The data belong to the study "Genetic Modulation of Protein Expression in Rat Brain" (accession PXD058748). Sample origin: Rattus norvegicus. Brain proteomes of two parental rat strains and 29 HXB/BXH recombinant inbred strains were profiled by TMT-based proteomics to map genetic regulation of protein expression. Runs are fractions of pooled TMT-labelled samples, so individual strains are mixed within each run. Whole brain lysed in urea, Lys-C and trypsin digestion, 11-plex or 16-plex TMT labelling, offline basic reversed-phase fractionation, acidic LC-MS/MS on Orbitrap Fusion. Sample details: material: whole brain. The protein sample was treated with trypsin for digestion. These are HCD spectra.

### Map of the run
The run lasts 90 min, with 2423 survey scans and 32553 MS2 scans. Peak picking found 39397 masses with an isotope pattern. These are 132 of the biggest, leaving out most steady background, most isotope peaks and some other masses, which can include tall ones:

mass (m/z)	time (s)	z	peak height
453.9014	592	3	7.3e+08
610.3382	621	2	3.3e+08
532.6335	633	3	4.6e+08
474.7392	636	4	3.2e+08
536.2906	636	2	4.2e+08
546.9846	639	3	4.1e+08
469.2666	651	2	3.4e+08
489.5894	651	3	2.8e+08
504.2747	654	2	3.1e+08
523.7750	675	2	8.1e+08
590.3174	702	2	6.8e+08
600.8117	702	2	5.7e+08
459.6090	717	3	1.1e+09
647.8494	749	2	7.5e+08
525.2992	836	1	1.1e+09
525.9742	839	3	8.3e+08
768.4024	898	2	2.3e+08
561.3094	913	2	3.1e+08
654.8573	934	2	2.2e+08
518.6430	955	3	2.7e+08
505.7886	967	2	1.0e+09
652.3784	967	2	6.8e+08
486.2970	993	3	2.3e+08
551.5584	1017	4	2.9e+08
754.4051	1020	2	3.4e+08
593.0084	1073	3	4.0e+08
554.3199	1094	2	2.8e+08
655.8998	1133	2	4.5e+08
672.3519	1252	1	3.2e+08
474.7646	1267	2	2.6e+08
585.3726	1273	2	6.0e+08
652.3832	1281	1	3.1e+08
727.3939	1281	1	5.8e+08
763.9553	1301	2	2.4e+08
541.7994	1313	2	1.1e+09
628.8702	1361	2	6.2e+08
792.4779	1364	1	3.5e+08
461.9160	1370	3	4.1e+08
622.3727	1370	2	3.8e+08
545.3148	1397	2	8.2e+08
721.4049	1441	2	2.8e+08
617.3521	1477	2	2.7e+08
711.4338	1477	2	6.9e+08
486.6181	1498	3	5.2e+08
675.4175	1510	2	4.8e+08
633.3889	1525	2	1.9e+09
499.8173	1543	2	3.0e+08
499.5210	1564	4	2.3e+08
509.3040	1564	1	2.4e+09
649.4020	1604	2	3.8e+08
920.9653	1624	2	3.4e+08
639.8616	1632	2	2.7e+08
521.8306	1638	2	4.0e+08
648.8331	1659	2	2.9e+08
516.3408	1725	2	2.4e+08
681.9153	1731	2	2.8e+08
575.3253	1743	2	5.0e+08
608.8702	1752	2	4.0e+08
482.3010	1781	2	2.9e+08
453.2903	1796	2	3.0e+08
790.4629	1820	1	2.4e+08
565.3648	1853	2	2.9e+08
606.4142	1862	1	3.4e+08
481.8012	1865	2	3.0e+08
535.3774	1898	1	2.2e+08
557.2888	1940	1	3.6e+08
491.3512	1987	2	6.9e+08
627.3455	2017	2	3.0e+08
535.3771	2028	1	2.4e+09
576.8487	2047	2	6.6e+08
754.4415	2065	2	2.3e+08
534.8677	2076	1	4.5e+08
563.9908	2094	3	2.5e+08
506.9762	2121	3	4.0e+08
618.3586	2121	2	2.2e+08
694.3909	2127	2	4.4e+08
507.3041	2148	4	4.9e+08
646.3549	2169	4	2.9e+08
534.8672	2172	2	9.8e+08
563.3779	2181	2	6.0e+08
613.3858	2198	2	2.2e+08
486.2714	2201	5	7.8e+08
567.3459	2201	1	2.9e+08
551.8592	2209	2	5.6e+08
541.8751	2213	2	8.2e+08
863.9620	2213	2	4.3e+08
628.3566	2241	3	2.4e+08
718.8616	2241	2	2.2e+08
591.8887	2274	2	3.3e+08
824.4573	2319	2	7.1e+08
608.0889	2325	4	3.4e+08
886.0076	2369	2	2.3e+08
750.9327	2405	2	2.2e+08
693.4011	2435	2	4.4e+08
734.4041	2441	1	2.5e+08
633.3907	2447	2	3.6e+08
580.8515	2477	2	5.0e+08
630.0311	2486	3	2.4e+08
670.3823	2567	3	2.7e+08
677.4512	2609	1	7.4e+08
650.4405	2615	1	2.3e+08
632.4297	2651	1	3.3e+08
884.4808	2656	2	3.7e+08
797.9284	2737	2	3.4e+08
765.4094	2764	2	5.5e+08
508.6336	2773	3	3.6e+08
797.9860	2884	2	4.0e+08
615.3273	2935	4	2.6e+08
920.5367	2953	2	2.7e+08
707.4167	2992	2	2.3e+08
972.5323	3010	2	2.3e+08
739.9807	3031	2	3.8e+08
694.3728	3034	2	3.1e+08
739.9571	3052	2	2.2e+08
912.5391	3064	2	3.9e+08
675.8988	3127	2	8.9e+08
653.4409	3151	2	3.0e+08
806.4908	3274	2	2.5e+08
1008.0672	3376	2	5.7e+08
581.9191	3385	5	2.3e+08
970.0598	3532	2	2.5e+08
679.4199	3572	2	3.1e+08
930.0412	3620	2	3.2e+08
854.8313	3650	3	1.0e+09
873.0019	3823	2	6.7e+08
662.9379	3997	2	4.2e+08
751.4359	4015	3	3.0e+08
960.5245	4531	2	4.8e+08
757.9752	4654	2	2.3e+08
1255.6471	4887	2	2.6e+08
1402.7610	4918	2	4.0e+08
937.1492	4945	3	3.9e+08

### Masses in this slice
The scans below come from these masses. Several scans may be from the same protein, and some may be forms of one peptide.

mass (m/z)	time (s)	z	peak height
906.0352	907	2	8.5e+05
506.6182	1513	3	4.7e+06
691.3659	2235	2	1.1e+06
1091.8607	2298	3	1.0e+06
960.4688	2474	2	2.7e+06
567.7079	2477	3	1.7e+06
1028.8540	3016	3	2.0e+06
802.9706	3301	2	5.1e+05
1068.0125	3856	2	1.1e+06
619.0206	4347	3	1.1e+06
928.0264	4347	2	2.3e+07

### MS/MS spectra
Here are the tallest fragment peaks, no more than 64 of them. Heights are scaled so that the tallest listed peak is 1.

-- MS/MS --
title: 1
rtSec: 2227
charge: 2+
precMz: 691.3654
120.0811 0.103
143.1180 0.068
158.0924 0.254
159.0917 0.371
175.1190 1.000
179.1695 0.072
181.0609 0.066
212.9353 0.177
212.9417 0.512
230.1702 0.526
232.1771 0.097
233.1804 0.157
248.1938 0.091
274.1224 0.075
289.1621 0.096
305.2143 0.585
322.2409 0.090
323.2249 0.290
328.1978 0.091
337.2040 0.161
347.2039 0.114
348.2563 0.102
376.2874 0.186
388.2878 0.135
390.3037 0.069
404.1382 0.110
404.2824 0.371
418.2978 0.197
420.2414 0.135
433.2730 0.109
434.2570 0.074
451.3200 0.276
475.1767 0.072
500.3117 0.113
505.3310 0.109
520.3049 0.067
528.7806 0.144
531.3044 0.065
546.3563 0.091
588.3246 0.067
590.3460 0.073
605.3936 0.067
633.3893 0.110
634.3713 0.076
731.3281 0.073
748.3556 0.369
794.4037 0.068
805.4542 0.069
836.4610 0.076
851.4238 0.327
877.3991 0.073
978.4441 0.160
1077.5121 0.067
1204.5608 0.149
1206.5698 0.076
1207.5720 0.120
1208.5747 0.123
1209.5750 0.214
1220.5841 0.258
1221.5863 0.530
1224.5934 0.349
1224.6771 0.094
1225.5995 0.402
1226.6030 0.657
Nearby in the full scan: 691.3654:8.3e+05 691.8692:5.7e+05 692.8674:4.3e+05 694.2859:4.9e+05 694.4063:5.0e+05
What each peak is: y1-NH3 (158.0924); imm. W (159.0917); y1 (175.1190); cleaved tag (305.2143); y3-NH3 (328.1978); a1 (376.2874); internal-C(+57.02)GW (404.1382); b1 (404.2824); internal-C(+57.02)GWA (475.1767); b2 (505.3310); y4 (531.3044); y5 (588.3246); b3 (634.3713); y6-NH3 (731.3281); y6 (748.3556); b4 (794.4037); b5 (851.4238); y7 (877.3991); y8 (978.4441)
Candidates:
- (+304.21)-VTEC(+57.02)GWAVR | confident, 99%

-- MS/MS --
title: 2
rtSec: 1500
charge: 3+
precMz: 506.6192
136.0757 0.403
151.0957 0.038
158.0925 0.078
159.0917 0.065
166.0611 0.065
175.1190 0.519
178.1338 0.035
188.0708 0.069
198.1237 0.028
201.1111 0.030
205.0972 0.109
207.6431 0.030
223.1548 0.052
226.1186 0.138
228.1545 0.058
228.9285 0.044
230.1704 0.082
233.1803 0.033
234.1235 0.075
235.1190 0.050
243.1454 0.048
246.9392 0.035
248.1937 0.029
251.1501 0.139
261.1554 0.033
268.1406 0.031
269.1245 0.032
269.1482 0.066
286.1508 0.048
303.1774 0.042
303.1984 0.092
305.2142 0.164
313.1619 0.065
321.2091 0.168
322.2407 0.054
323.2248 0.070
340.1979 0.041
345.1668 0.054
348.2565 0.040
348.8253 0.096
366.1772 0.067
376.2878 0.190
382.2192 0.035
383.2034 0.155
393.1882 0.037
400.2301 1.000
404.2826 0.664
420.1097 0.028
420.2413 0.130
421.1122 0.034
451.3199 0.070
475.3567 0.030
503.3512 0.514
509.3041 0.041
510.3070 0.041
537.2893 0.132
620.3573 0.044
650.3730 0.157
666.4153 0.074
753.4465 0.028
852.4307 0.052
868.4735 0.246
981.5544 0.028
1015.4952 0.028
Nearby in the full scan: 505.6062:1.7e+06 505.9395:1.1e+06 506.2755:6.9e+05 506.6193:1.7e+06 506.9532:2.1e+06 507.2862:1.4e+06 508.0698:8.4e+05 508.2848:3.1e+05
What each peak is: imm. Y (136.0757); y1-NH3 (158.0925); y1 (175.1190); internal-PQ-CO (198.1237); internal-LH-CO (223.1548); internal-PQ (226.1186); internal-HP (235.1190); internal-LH (251.1501); y4^2+ (269.1482); y2-NH3 (286.1508); y2 (303.1774); cleaved tag (305.2142); internal-DLH (366.1772); a1 (376.2878); y3-H2O (382.2192); y6^2+ (383.2034); y3 (400.2301); b1 (404.2826); a2 (475.3567); b2 (503.3512); y4 (537.2893); y5 (650.3730); b3 (666.4153); b4 (753.4465); y7 (852.4307); b5 (868.4735); b6 (981.5544); y8 (1015.4952)
Candidates:
- (+304.21)-VVYSDLHPQR | confident, 99%

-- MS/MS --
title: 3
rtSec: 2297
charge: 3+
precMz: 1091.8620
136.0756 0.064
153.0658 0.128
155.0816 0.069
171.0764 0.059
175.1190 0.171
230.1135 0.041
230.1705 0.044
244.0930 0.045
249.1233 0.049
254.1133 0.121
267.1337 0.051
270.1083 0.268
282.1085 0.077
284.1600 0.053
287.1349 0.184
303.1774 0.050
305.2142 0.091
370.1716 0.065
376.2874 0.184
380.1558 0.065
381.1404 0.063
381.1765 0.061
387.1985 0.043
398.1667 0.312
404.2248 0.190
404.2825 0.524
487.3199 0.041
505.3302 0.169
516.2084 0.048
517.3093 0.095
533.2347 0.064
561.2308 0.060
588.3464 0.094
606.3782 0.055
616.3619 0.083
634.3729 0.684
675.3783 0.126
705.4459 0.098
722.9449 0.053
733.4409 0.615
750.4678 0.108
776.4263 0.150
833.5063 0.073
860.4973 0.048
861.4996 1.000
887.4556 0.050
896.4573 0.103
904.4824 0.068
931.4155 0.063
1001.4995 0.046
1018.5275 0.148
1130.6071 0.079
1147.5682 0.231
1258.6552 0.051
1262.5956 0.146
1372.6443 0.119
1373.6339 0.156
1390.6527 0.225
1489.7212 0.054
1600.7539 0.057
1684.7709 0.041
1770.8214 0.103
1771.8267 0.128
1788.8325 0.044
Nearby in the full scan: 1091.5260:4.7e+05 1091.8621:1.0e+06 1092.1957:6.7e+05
What each peak is: imm. Y (136.0756); internal-PG (155.0816); y1 (175.1190); internal-QT (230.1135); internal-DQ (244.0930); internal-PGD (270.1083); y2 (303.1774); cleaved tag (305.2142); a1 (376.2874); y3-NH3 (387.1985); internal-QPGD (398.1667); y3 (404.2248); b1 (404.2825); b2-H2O (487.3199); b2 (505.3302); y4 (517.3093); internal-PGDQY (561.2308); y5 (588.3464); a3 (606.3782); b3-H2O (616.3619); b3 (634.3729); y6 (675.3783); a4 (705.4459); b4 (733.4409); y7 (776.4263); a5 (833.5063); b5 (861.4996); y8-NH3 (887.4556); y8 (904.4824); y9-NH3 (1001.4995); y9 (1018.5275); b8 (1130.6071); y10 (1147.5682); b9 (1258.6552); y11 (1262.5956); y12-H2O (1372.6443); y12-NH3 (1373.6339); y12 (1390.6527); y13 (1489.7212); y14-H2O (1600.7539); y16-CH4SO (1788.8325)
Candidates:
- (+304.21)-VTEVQPGDQYSM(+15.99)EVQDENQTSAITQR | probable, 90%

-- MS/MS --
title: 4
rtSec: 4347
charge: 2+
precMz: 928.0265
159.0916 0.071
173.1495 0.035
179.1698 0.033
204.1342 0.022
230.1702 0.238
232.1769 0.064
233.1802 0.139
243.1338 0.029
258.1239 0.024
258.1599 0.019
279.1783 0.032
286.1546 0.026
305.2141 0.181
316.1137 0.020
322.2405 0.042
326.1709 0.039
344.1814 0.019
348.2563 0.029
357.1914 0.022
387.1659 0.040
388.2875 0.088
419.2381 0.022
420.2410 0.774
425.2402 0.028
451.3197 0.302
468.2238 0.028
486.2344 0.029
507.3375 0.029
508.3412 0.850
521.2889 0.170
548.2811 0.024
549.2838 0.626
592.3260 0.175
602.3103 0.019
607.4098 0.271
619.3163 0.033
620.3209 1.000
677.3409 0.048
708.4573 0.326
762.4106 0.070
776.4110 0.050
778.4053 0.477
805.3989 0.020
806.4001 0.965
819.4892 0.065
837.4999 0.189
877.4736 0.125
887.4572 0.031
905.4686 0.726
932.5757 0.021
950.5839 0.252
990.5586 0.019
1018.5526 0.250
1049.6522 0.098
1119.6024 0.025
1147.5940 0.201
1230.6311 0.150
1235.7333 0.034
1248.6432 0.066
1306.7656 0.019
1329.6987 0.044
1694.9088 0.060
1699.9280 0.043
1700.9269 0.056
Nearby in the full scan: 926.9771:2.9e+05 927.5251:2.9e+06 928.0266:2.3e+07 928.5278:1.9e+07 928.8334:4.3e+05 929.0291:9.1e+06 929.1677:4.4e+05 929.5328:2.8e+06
What each peak is: imm. W (159.0916); internal-LE (243.1338); internal-AW (258.1239); internal-WV-CO (258.1599); internal-WV (286.1546); cleaved tag (305.2141); internal-LET-H2O (326.1709); internal-LET (344.1814); internal-AWV (357.1914); internal-EAW (387.1659); b1 (420.2410); y1 (451.3197); internal-EAWV (486.2344); y2 (508.3412); a2 (521.2889); b2 (549.2838); a3 (592.3260); b3-H2O (602.3103); y3 (607.4098); b3 (620.3209); y4 (708.4573); a4 (778.4053); b4 (806.4001); y5-H2O (819.4892); y5 (837.4999); a5 (877.4736); b5-H2O (887.4572); b5 (905.4686); y6-H2O (932.5757); y6 (950.5839); a6 (990.5586); b6 (1018.5526); y7 (1049.6522); a7 (1119.6024); b7 (1147.5940); b8-H2O (1230.6311); y8 (1235.7333); b8 (1248.6432); y9 (1306.7656); b9-H2O (1329.6987)
Candidates:
- (+304.21)-DEAWVLETVGK(+304.21) | confident, 99%

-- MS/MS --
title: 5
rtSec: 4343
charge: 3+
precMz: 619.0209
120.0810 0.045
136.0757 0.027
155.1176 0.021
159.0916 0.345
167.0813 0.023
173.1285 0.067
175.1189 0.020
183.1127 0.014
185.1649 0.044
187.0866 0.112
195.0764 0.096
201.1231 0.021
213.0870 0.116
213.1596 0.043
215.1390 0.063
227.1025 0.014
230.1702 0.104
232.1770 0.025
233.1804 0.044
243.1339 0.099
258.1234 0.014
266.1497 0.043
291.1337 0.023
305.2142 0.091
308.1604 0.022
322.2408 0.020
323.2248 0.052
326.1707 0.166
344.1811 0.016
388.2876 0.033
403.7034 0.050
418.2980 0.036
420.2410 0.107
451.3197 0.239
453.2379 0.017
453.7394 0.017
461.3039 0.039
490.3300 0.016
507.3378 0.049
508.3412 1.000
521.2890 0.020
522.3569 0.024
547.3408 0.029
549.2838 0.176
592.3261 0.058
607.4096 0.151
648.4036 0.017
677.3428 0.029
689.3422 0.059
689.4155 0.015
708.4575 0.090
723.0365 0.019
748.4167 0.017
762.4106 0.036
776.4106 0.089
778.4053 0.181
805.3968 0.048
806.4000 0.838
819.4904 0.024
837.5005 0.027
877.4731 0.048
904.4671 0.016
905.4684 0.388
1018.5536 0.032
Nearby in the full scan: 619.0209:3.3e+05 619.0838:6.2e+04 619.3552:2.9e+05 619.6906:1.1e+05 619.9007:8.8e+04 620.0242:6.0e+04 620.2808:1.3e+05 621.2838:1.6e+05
The same neutral mass as scan 4, in a different charge state and at about the same time. The peaks in common include that scan's b4, b5, b6, y1, y2, y3, y4 and y5.
What each peak is: imm. W (159.0916); internal-TV-CO (173.1285); internal-TV-H2O (183.1127); internal-VL-CO (185.1649); internal-TV (201.1231); internal-VL (213.1596); internal-LE-CO (215.1390); internal-LE (243.1339); internal-AW (258.1234); cleaved tag (305.2142); internal-LET-H2O (326.1707); internal-LET (344.1811); b1 (420.2410); y1 (451.3197); y2-H2O (490.3300); y2 (508.3412); a2 (521.2890); b2 (549.2838); a3 (592.3261); y3 (607.4096); y4 (708.4575); a4 (778.4053); b4 (806.4000); y5-H2O (819.4904); y5 (837.5005); a5 (877.4731); b5 (905.4684); b6 (1018.5536)
Candidates:
- (+304.21)-DEAWVLETVGK(+304.21) | confident, 99%

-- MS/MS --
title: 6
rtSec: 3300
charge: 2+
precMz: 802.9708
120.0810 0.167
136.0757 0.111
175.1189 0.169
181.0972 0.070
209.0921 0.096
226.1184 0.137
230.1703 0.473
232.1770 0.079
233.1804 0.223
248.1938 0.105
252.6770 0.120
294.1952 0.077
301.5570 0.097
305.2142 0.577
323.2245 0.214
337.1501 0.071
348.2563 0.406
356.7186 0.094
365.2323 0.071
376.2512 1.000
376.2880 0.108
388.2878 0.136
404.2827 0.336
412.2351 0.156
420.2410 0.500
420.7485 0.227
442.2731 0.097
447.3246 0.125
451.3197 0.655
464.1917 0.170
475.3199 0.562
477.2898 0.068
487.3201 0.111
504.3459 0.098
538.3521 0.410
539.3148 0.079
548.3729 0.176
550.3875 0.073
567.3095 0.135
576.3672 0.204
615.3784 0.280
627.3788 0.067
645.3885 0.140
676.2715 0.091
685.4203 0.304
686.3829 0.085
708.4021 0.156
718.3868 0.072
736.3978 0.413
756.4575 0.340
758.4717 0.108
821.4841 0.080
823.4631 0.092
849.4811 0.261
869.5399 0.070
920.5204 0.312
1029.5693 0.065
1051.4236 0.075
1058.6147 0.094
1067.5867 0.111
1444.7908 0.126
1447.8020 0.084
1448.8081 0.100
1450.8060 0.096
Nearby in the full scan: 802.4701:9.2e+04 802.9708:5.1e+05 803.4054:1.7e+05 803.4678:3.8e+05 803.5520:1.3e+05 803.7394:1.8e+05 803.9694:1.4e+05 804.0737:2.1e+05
What each peak is: imm. F (120.0810); cleaved tag (305.2142); a1 (348.2563); b1 (376.2512); a2 (447.3246); y1 (451.3197); b2 (475.3199); y2 (538.3521); a3 (548.3729); b3 (576.3672); y3 (685.4203); a4 (708.4021); b4-H2O (718.3868); b4 (736.3978); y4 (756.4575); a5 (821.4841); b5 (849.4811); y5 (869.5399); b6 (920.5204); y6 (1029.5693); b7 (1067.5867)
Candidates:
- (+304.21)-AVTC(+57.02)IAFSK(+304.21) | confident, 99%

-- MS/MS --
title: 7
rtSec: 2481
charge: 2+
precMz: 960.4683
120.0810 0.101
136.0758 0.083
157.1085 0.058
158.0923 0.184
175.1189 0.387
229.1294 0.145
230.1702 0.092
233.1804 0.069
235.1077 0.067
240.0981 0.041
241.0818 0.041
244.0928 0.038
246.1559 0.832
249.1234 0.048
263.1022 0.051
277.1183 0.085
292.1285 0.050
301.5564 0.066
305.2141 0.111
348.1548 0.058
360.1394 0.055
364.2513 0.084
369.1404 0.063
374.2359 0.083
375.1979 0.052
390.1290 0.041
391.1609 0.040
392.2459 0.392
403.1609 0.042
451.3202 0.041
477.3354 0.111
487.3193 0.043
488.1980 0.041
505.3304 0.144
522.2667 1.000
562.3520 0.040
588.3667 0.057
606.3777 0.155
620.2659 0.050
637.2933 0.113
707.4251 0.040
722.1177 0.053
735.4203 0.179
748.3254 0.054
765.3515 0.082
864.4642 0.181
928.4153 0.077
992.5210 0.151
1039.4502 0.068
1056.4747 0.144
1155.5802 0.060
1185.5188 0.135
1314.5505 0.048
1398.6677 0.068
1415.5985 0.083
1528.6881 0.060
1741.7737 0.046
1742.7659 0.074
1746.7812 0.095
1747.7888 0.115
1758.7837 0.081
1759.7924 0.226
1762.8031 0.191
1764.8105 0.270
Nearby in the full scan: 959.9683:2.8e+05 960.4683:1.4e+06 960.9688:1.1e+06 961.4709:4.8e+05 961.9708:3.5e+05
What each peak is: imm. F (120.0810); imm. Y (136.0758); y1-H2O (157.1085); y1-NH3 (158.0923); y1 (175.1189); y2-NH3 (229.1294); internal-DF-CO (235.1077); internal-QD (244.0928); y2 (246.1559); internal-FE-CO (249.1234); internal-DF (263.1022); internal-FE (277.1183); internal-QY (292.1285); cleaved tag (305.2141); internal-FEA (348.1548); internal-TEE (360.1394); a1 (364.2513); y3 (375.1979); internal-QDF (391.1609); b1 (392.2459); a2 (477.3354); b2-H2O (487.3193); internal-TEEQ (488.1980); b2 (505.3304); y4 (522.2667); b3-H2O (588.3667); b3 (606.3777); y5-NH3 (620.2659); y5 (637.2933); a4 (707.4251); b4 (735.4203); y6-NH3 (748.3254); y6 (765.3515); b5 (864.4642); y7 (928.4153); b6 (992.5210); y8-NH3 (1039.4502); y8 (1056.4747); b7 (1155.5802); y9 (1185.5188); y10 (1314.5505); b9 (1398.6677); y11 (1415.5985); y12 (1528.6881)
Candidates:
- (+304.21)-SLTEEQYQDFEAR | confident, 99%

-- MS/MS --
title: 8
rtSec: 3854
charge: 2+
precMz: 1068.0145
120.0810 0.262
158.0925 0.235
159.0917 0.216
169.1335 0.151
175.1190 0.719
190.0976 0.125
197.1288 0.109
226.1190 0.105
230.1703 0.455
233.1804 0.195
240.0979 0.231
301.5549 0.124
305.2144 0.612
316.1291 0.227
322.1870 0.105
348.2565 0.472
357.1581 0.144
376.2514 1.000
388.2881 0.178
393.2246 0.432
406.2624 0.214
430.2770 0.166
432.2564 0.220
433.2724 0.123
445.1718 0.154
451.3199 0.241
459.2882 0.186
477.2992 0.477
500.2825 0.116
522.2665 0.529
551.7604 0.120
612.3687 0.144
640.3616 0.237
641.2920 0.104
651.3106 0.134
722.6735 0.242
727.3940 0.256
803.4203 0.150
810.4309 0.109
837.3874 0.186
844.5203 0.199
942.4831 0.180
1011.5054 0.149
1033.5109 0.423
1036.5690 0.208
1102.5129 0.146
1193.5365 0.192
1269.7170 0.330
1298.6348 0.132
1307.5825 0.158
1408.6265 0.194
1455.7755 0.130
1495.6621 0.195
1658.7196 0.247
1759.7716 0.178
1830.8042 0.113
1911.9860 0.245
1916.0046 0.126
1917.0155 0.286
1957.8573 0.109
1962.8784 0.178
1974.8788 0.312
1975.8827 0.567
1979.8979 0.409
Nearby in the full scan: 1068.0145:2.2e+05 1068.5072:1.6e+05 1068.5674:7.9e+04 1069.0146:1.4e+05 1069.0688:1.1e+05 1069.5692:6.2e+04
What each peak is: imm. F (120.0810); y1-NH3 (158.0925); imm. W (159.0917); internal-PV-CO (169.1335); y1 (175.1190); internal-PV (197.1288); cleaved tag (305.2144); internal-WE (316.1291); y2 (322.1870); a1 (348.2565); internal-C(+57.02)PV (357.1581); b1 (376.2514); y3 (393.2246); internal-WEE (445.1718); b2-H2O (459.2882); b2 (477.2992); y4 (522.2665); a3 (612.3687); b3 (640.3616); internal-PVWEE (641.2920); y5 (651.3106); b4 (727.3940); b5-H2O (810.4309); y6 (837.3874); b6 (942.4831); y8 (1033.5109); b7 (1102.5129); y9 (1193.5365); b9 (1298.6348); y10 (1307.5825); y11 (1408.6265); y12 (1495.6621); y13 (1658.7196); y14 (1759.7716)
Candidates:
- (+304.21)-ATYSTNC(+57.02)PVWEEAFR | confident, 99%

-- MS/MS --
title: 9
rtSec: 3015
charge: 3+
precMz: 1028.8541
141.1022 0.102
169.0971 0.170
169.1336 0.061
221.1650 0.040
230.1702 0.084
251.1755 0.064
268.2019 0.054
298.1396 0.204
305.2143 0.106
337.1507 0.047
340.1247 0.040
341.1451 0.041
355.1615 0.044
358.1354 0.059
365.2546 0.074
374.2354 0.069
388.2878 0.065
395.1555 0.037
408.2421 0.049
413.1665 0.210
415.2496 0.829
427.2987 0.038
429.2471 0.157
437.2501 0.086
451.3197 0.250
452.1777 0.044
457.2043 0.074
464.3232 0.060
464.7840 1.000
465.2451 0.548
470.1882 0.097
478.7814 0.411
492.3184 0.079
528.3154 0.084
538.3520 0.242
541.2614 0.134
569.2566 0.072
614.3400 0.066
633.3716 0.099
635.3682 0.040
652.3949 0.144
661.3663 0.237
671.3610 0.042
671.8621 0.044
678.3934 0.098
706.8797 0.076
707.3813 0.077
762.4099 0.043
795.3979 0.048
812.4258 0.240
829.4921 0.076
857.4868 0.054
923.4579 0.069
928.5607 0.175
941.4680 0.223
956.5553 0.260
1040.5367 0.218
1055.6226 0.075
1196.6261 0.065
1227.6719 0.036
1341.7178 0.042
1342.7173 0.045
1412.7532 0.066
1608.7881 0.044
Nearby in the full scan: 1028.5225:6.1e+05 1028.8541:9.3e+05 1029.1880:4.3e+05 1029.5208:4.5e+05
What each peak is: internal-PAE (298.1396); cleaved tag (305.2143); internal-GDNA (358.1354); internal-PAED (413.1665); a1 (437.2501); y1 (451.3197); b1 (465.2451); internal-PAEDG (470.1882); y2 (538.3520); internal-PAEDGV (569.2566); a3 (633.3716); y3-NH3 (635.3682); y3 (652.3949); b3 (661.3663); y4-NH3 (795.3979); y4 (812.4258); b5-CH4SO (857.4868); y5-H2O (923.4579); y5 (941.4680); b6-CH4SO (956.5553); y6 (1040.5367); b7-CH4SO (1055.6226); y8 (1196.6261); b9-CH4SO (1227.6719); b10-CH4SO (1341.7178); b10-CH4SO isotope (1342.7173); b11-CH4SO (1412.7532); y12 (1608.7881)
Candidates:
- (+304.21)-C(+57.02)PVM(+15.99)LVVGDNAPAEDGVVEC(+57.02)NSK(+304.21) | probable, 90%

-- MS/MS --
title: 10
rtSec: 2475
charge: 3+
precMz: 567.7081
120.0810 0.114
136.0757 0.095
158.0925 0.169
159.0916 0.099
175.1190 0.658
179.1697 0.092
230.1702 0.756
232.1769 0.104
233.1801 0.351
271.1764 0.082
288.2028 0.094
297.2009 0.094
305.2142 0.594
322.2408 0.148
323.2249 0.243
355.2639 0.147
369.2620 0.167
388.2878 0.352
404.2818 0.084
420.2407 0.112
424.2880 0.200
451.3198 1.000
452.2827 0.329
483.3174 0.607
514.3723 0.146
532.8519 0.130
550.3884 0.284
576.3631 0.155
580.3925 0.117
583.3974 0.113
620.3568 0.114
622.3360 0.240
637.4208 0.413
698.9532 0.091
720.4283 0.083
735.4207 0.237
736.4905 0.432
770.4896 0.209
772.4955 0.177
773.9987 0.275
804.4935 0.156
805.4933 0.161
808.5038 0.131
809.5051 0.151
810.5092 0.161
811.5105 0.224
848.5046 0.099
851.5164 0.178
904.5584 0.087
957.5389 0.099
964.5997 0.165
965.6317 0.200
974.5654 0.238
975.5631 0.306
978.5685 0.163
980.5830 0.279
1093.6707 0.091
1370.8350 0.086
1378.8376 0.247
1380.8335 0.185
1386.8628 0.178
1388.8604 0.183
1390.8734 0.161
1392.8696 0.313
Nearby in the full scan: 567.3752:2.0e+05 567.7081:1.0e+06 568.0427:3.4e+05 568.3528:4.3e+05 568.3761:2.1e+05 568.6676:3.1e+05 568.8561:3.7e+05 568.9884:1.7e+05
What each peak is: cleaved tag (305.2142); b1^2+ (369.2620); y1 (451.3198); b3^2+ (483.3174); b4^2+ (532.8519); y2 (550.3884); b5^2+ (576.3631); y3 (637.4208); y4 (736.4905); y5 (851.5164); y6 (964.5997); b3 (965.6317)
Candidates:
- (+304.21)-K(+304.21)LDVSVK(+304.21) | confident, 99%

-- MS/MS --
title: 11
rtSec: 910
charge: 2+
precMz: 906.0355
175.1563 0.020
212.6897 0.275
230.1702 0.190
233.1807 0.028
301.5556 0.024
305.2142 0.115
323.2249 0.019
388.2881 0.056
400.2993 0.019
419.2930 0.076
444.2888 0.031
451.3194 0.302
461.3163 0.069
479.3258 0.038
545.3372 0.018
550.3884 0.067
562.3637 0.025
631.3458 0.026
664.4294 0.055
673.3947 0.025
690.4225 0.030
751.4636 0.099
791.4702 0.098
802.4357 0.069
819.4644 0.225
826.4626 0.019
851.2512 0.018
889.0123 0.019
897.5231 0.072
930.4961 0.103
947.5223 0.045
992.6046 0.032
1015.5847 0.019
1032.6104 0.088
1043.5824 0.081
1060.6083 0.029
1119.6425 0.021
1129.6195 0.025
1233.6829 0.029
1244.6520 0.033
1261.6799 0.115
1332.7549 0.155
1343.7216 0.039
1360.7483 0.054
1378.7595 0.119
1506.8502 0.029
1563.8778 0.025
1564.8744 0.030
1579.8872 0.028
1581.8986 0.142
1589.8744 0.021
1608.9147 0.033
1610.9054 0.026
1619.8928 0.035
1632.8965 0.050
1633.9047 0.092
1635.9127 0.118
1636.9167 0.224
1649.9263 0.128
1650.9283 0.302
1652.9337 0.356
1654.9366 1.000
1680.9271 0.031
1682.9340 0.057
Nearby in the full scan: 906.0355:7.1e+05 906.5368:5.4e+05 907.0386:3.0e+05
What each peak is: cleaved tag (305.2142); y1 (451.3194); b1 (461.3163); b2-NH3 (545.3372); y2 (550.3884); b2 (562.3637); b8^2+ (631.3458); y3 (664.4294); b3-NH3 (673.3947); b3 (690.4225); y4 (751.4636); a4 (791.4702); b4-NH3 (802.4357); b4 (819.4644); precursor-NH3^2+ (897.5231); b5-NH3 (930.4961); b5 (947.5223); y6 (992.6046); a6 (1032.6104); b6-NH3 (1043.5824); b6 (1060.6083); b7-H2O (1129.6195); a8 (1233.6829); b8-NH3 (1244.6520); b8 (1261.6799); y9-H2O (1332.7549); b9-NH3 (1343.7216); b9 (1360.7483)
Candidates:
- (+304.21)-RTQEQISNVK(+304.21) | confident, 99%

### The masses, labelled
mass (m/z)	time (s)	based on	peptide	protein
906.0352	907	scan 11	(+304.21)-RTQEQISNVK(+304.21)	Nebl
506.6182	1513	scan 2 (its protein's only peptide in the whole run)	(+304.21)-VVYSDLHPQR	Hycc2 (rests on one peptide)
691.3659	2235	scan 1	(+304.21)-VTEC(+57.02)GWAVR	Gak
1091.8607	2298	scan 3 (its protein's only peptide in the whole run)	(+304.21)-VTEVQPGDQYSM(+15.99)EVQDENQTSAITQR	Tanc2 (rests on one peptide)
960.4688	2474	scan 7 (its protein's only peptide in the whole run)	(+304.21)-SLTEEQYQDFEAR	Atp9a (rests on one peptide)
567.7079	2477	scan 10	(+304.21)-K(+304.21)LDVSVK(+304.21)	Esyt1
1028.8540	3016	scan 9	(+304.21)-C(+57.02)PVM(+15.99)LVVGDNAPAEDGVVEC(+57.02)NSK(+304.21)	Ndrg4
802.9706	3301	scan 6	(+304.21)-AVTC(+57.02)IAFSK(+304.21)	Eml1
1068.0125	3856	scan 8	(+304.21)-ATYSTNC(+57.02)PVWEEAFR	Esyt1
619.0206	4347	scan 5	(+304.21)-DEAWVLETVGK(+304.21)	Scrn1
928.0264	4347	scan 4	(+304.21)-DEAWVLETVGK(+304.21)	Scrn1

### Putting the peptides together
- Scans 8 and 10: 2 peptides of Extended synaptotagmin-1 (Esyt1, Q9Z1X1). These scans cover residues 508-522 and 1038-1044 of its 1088 residues.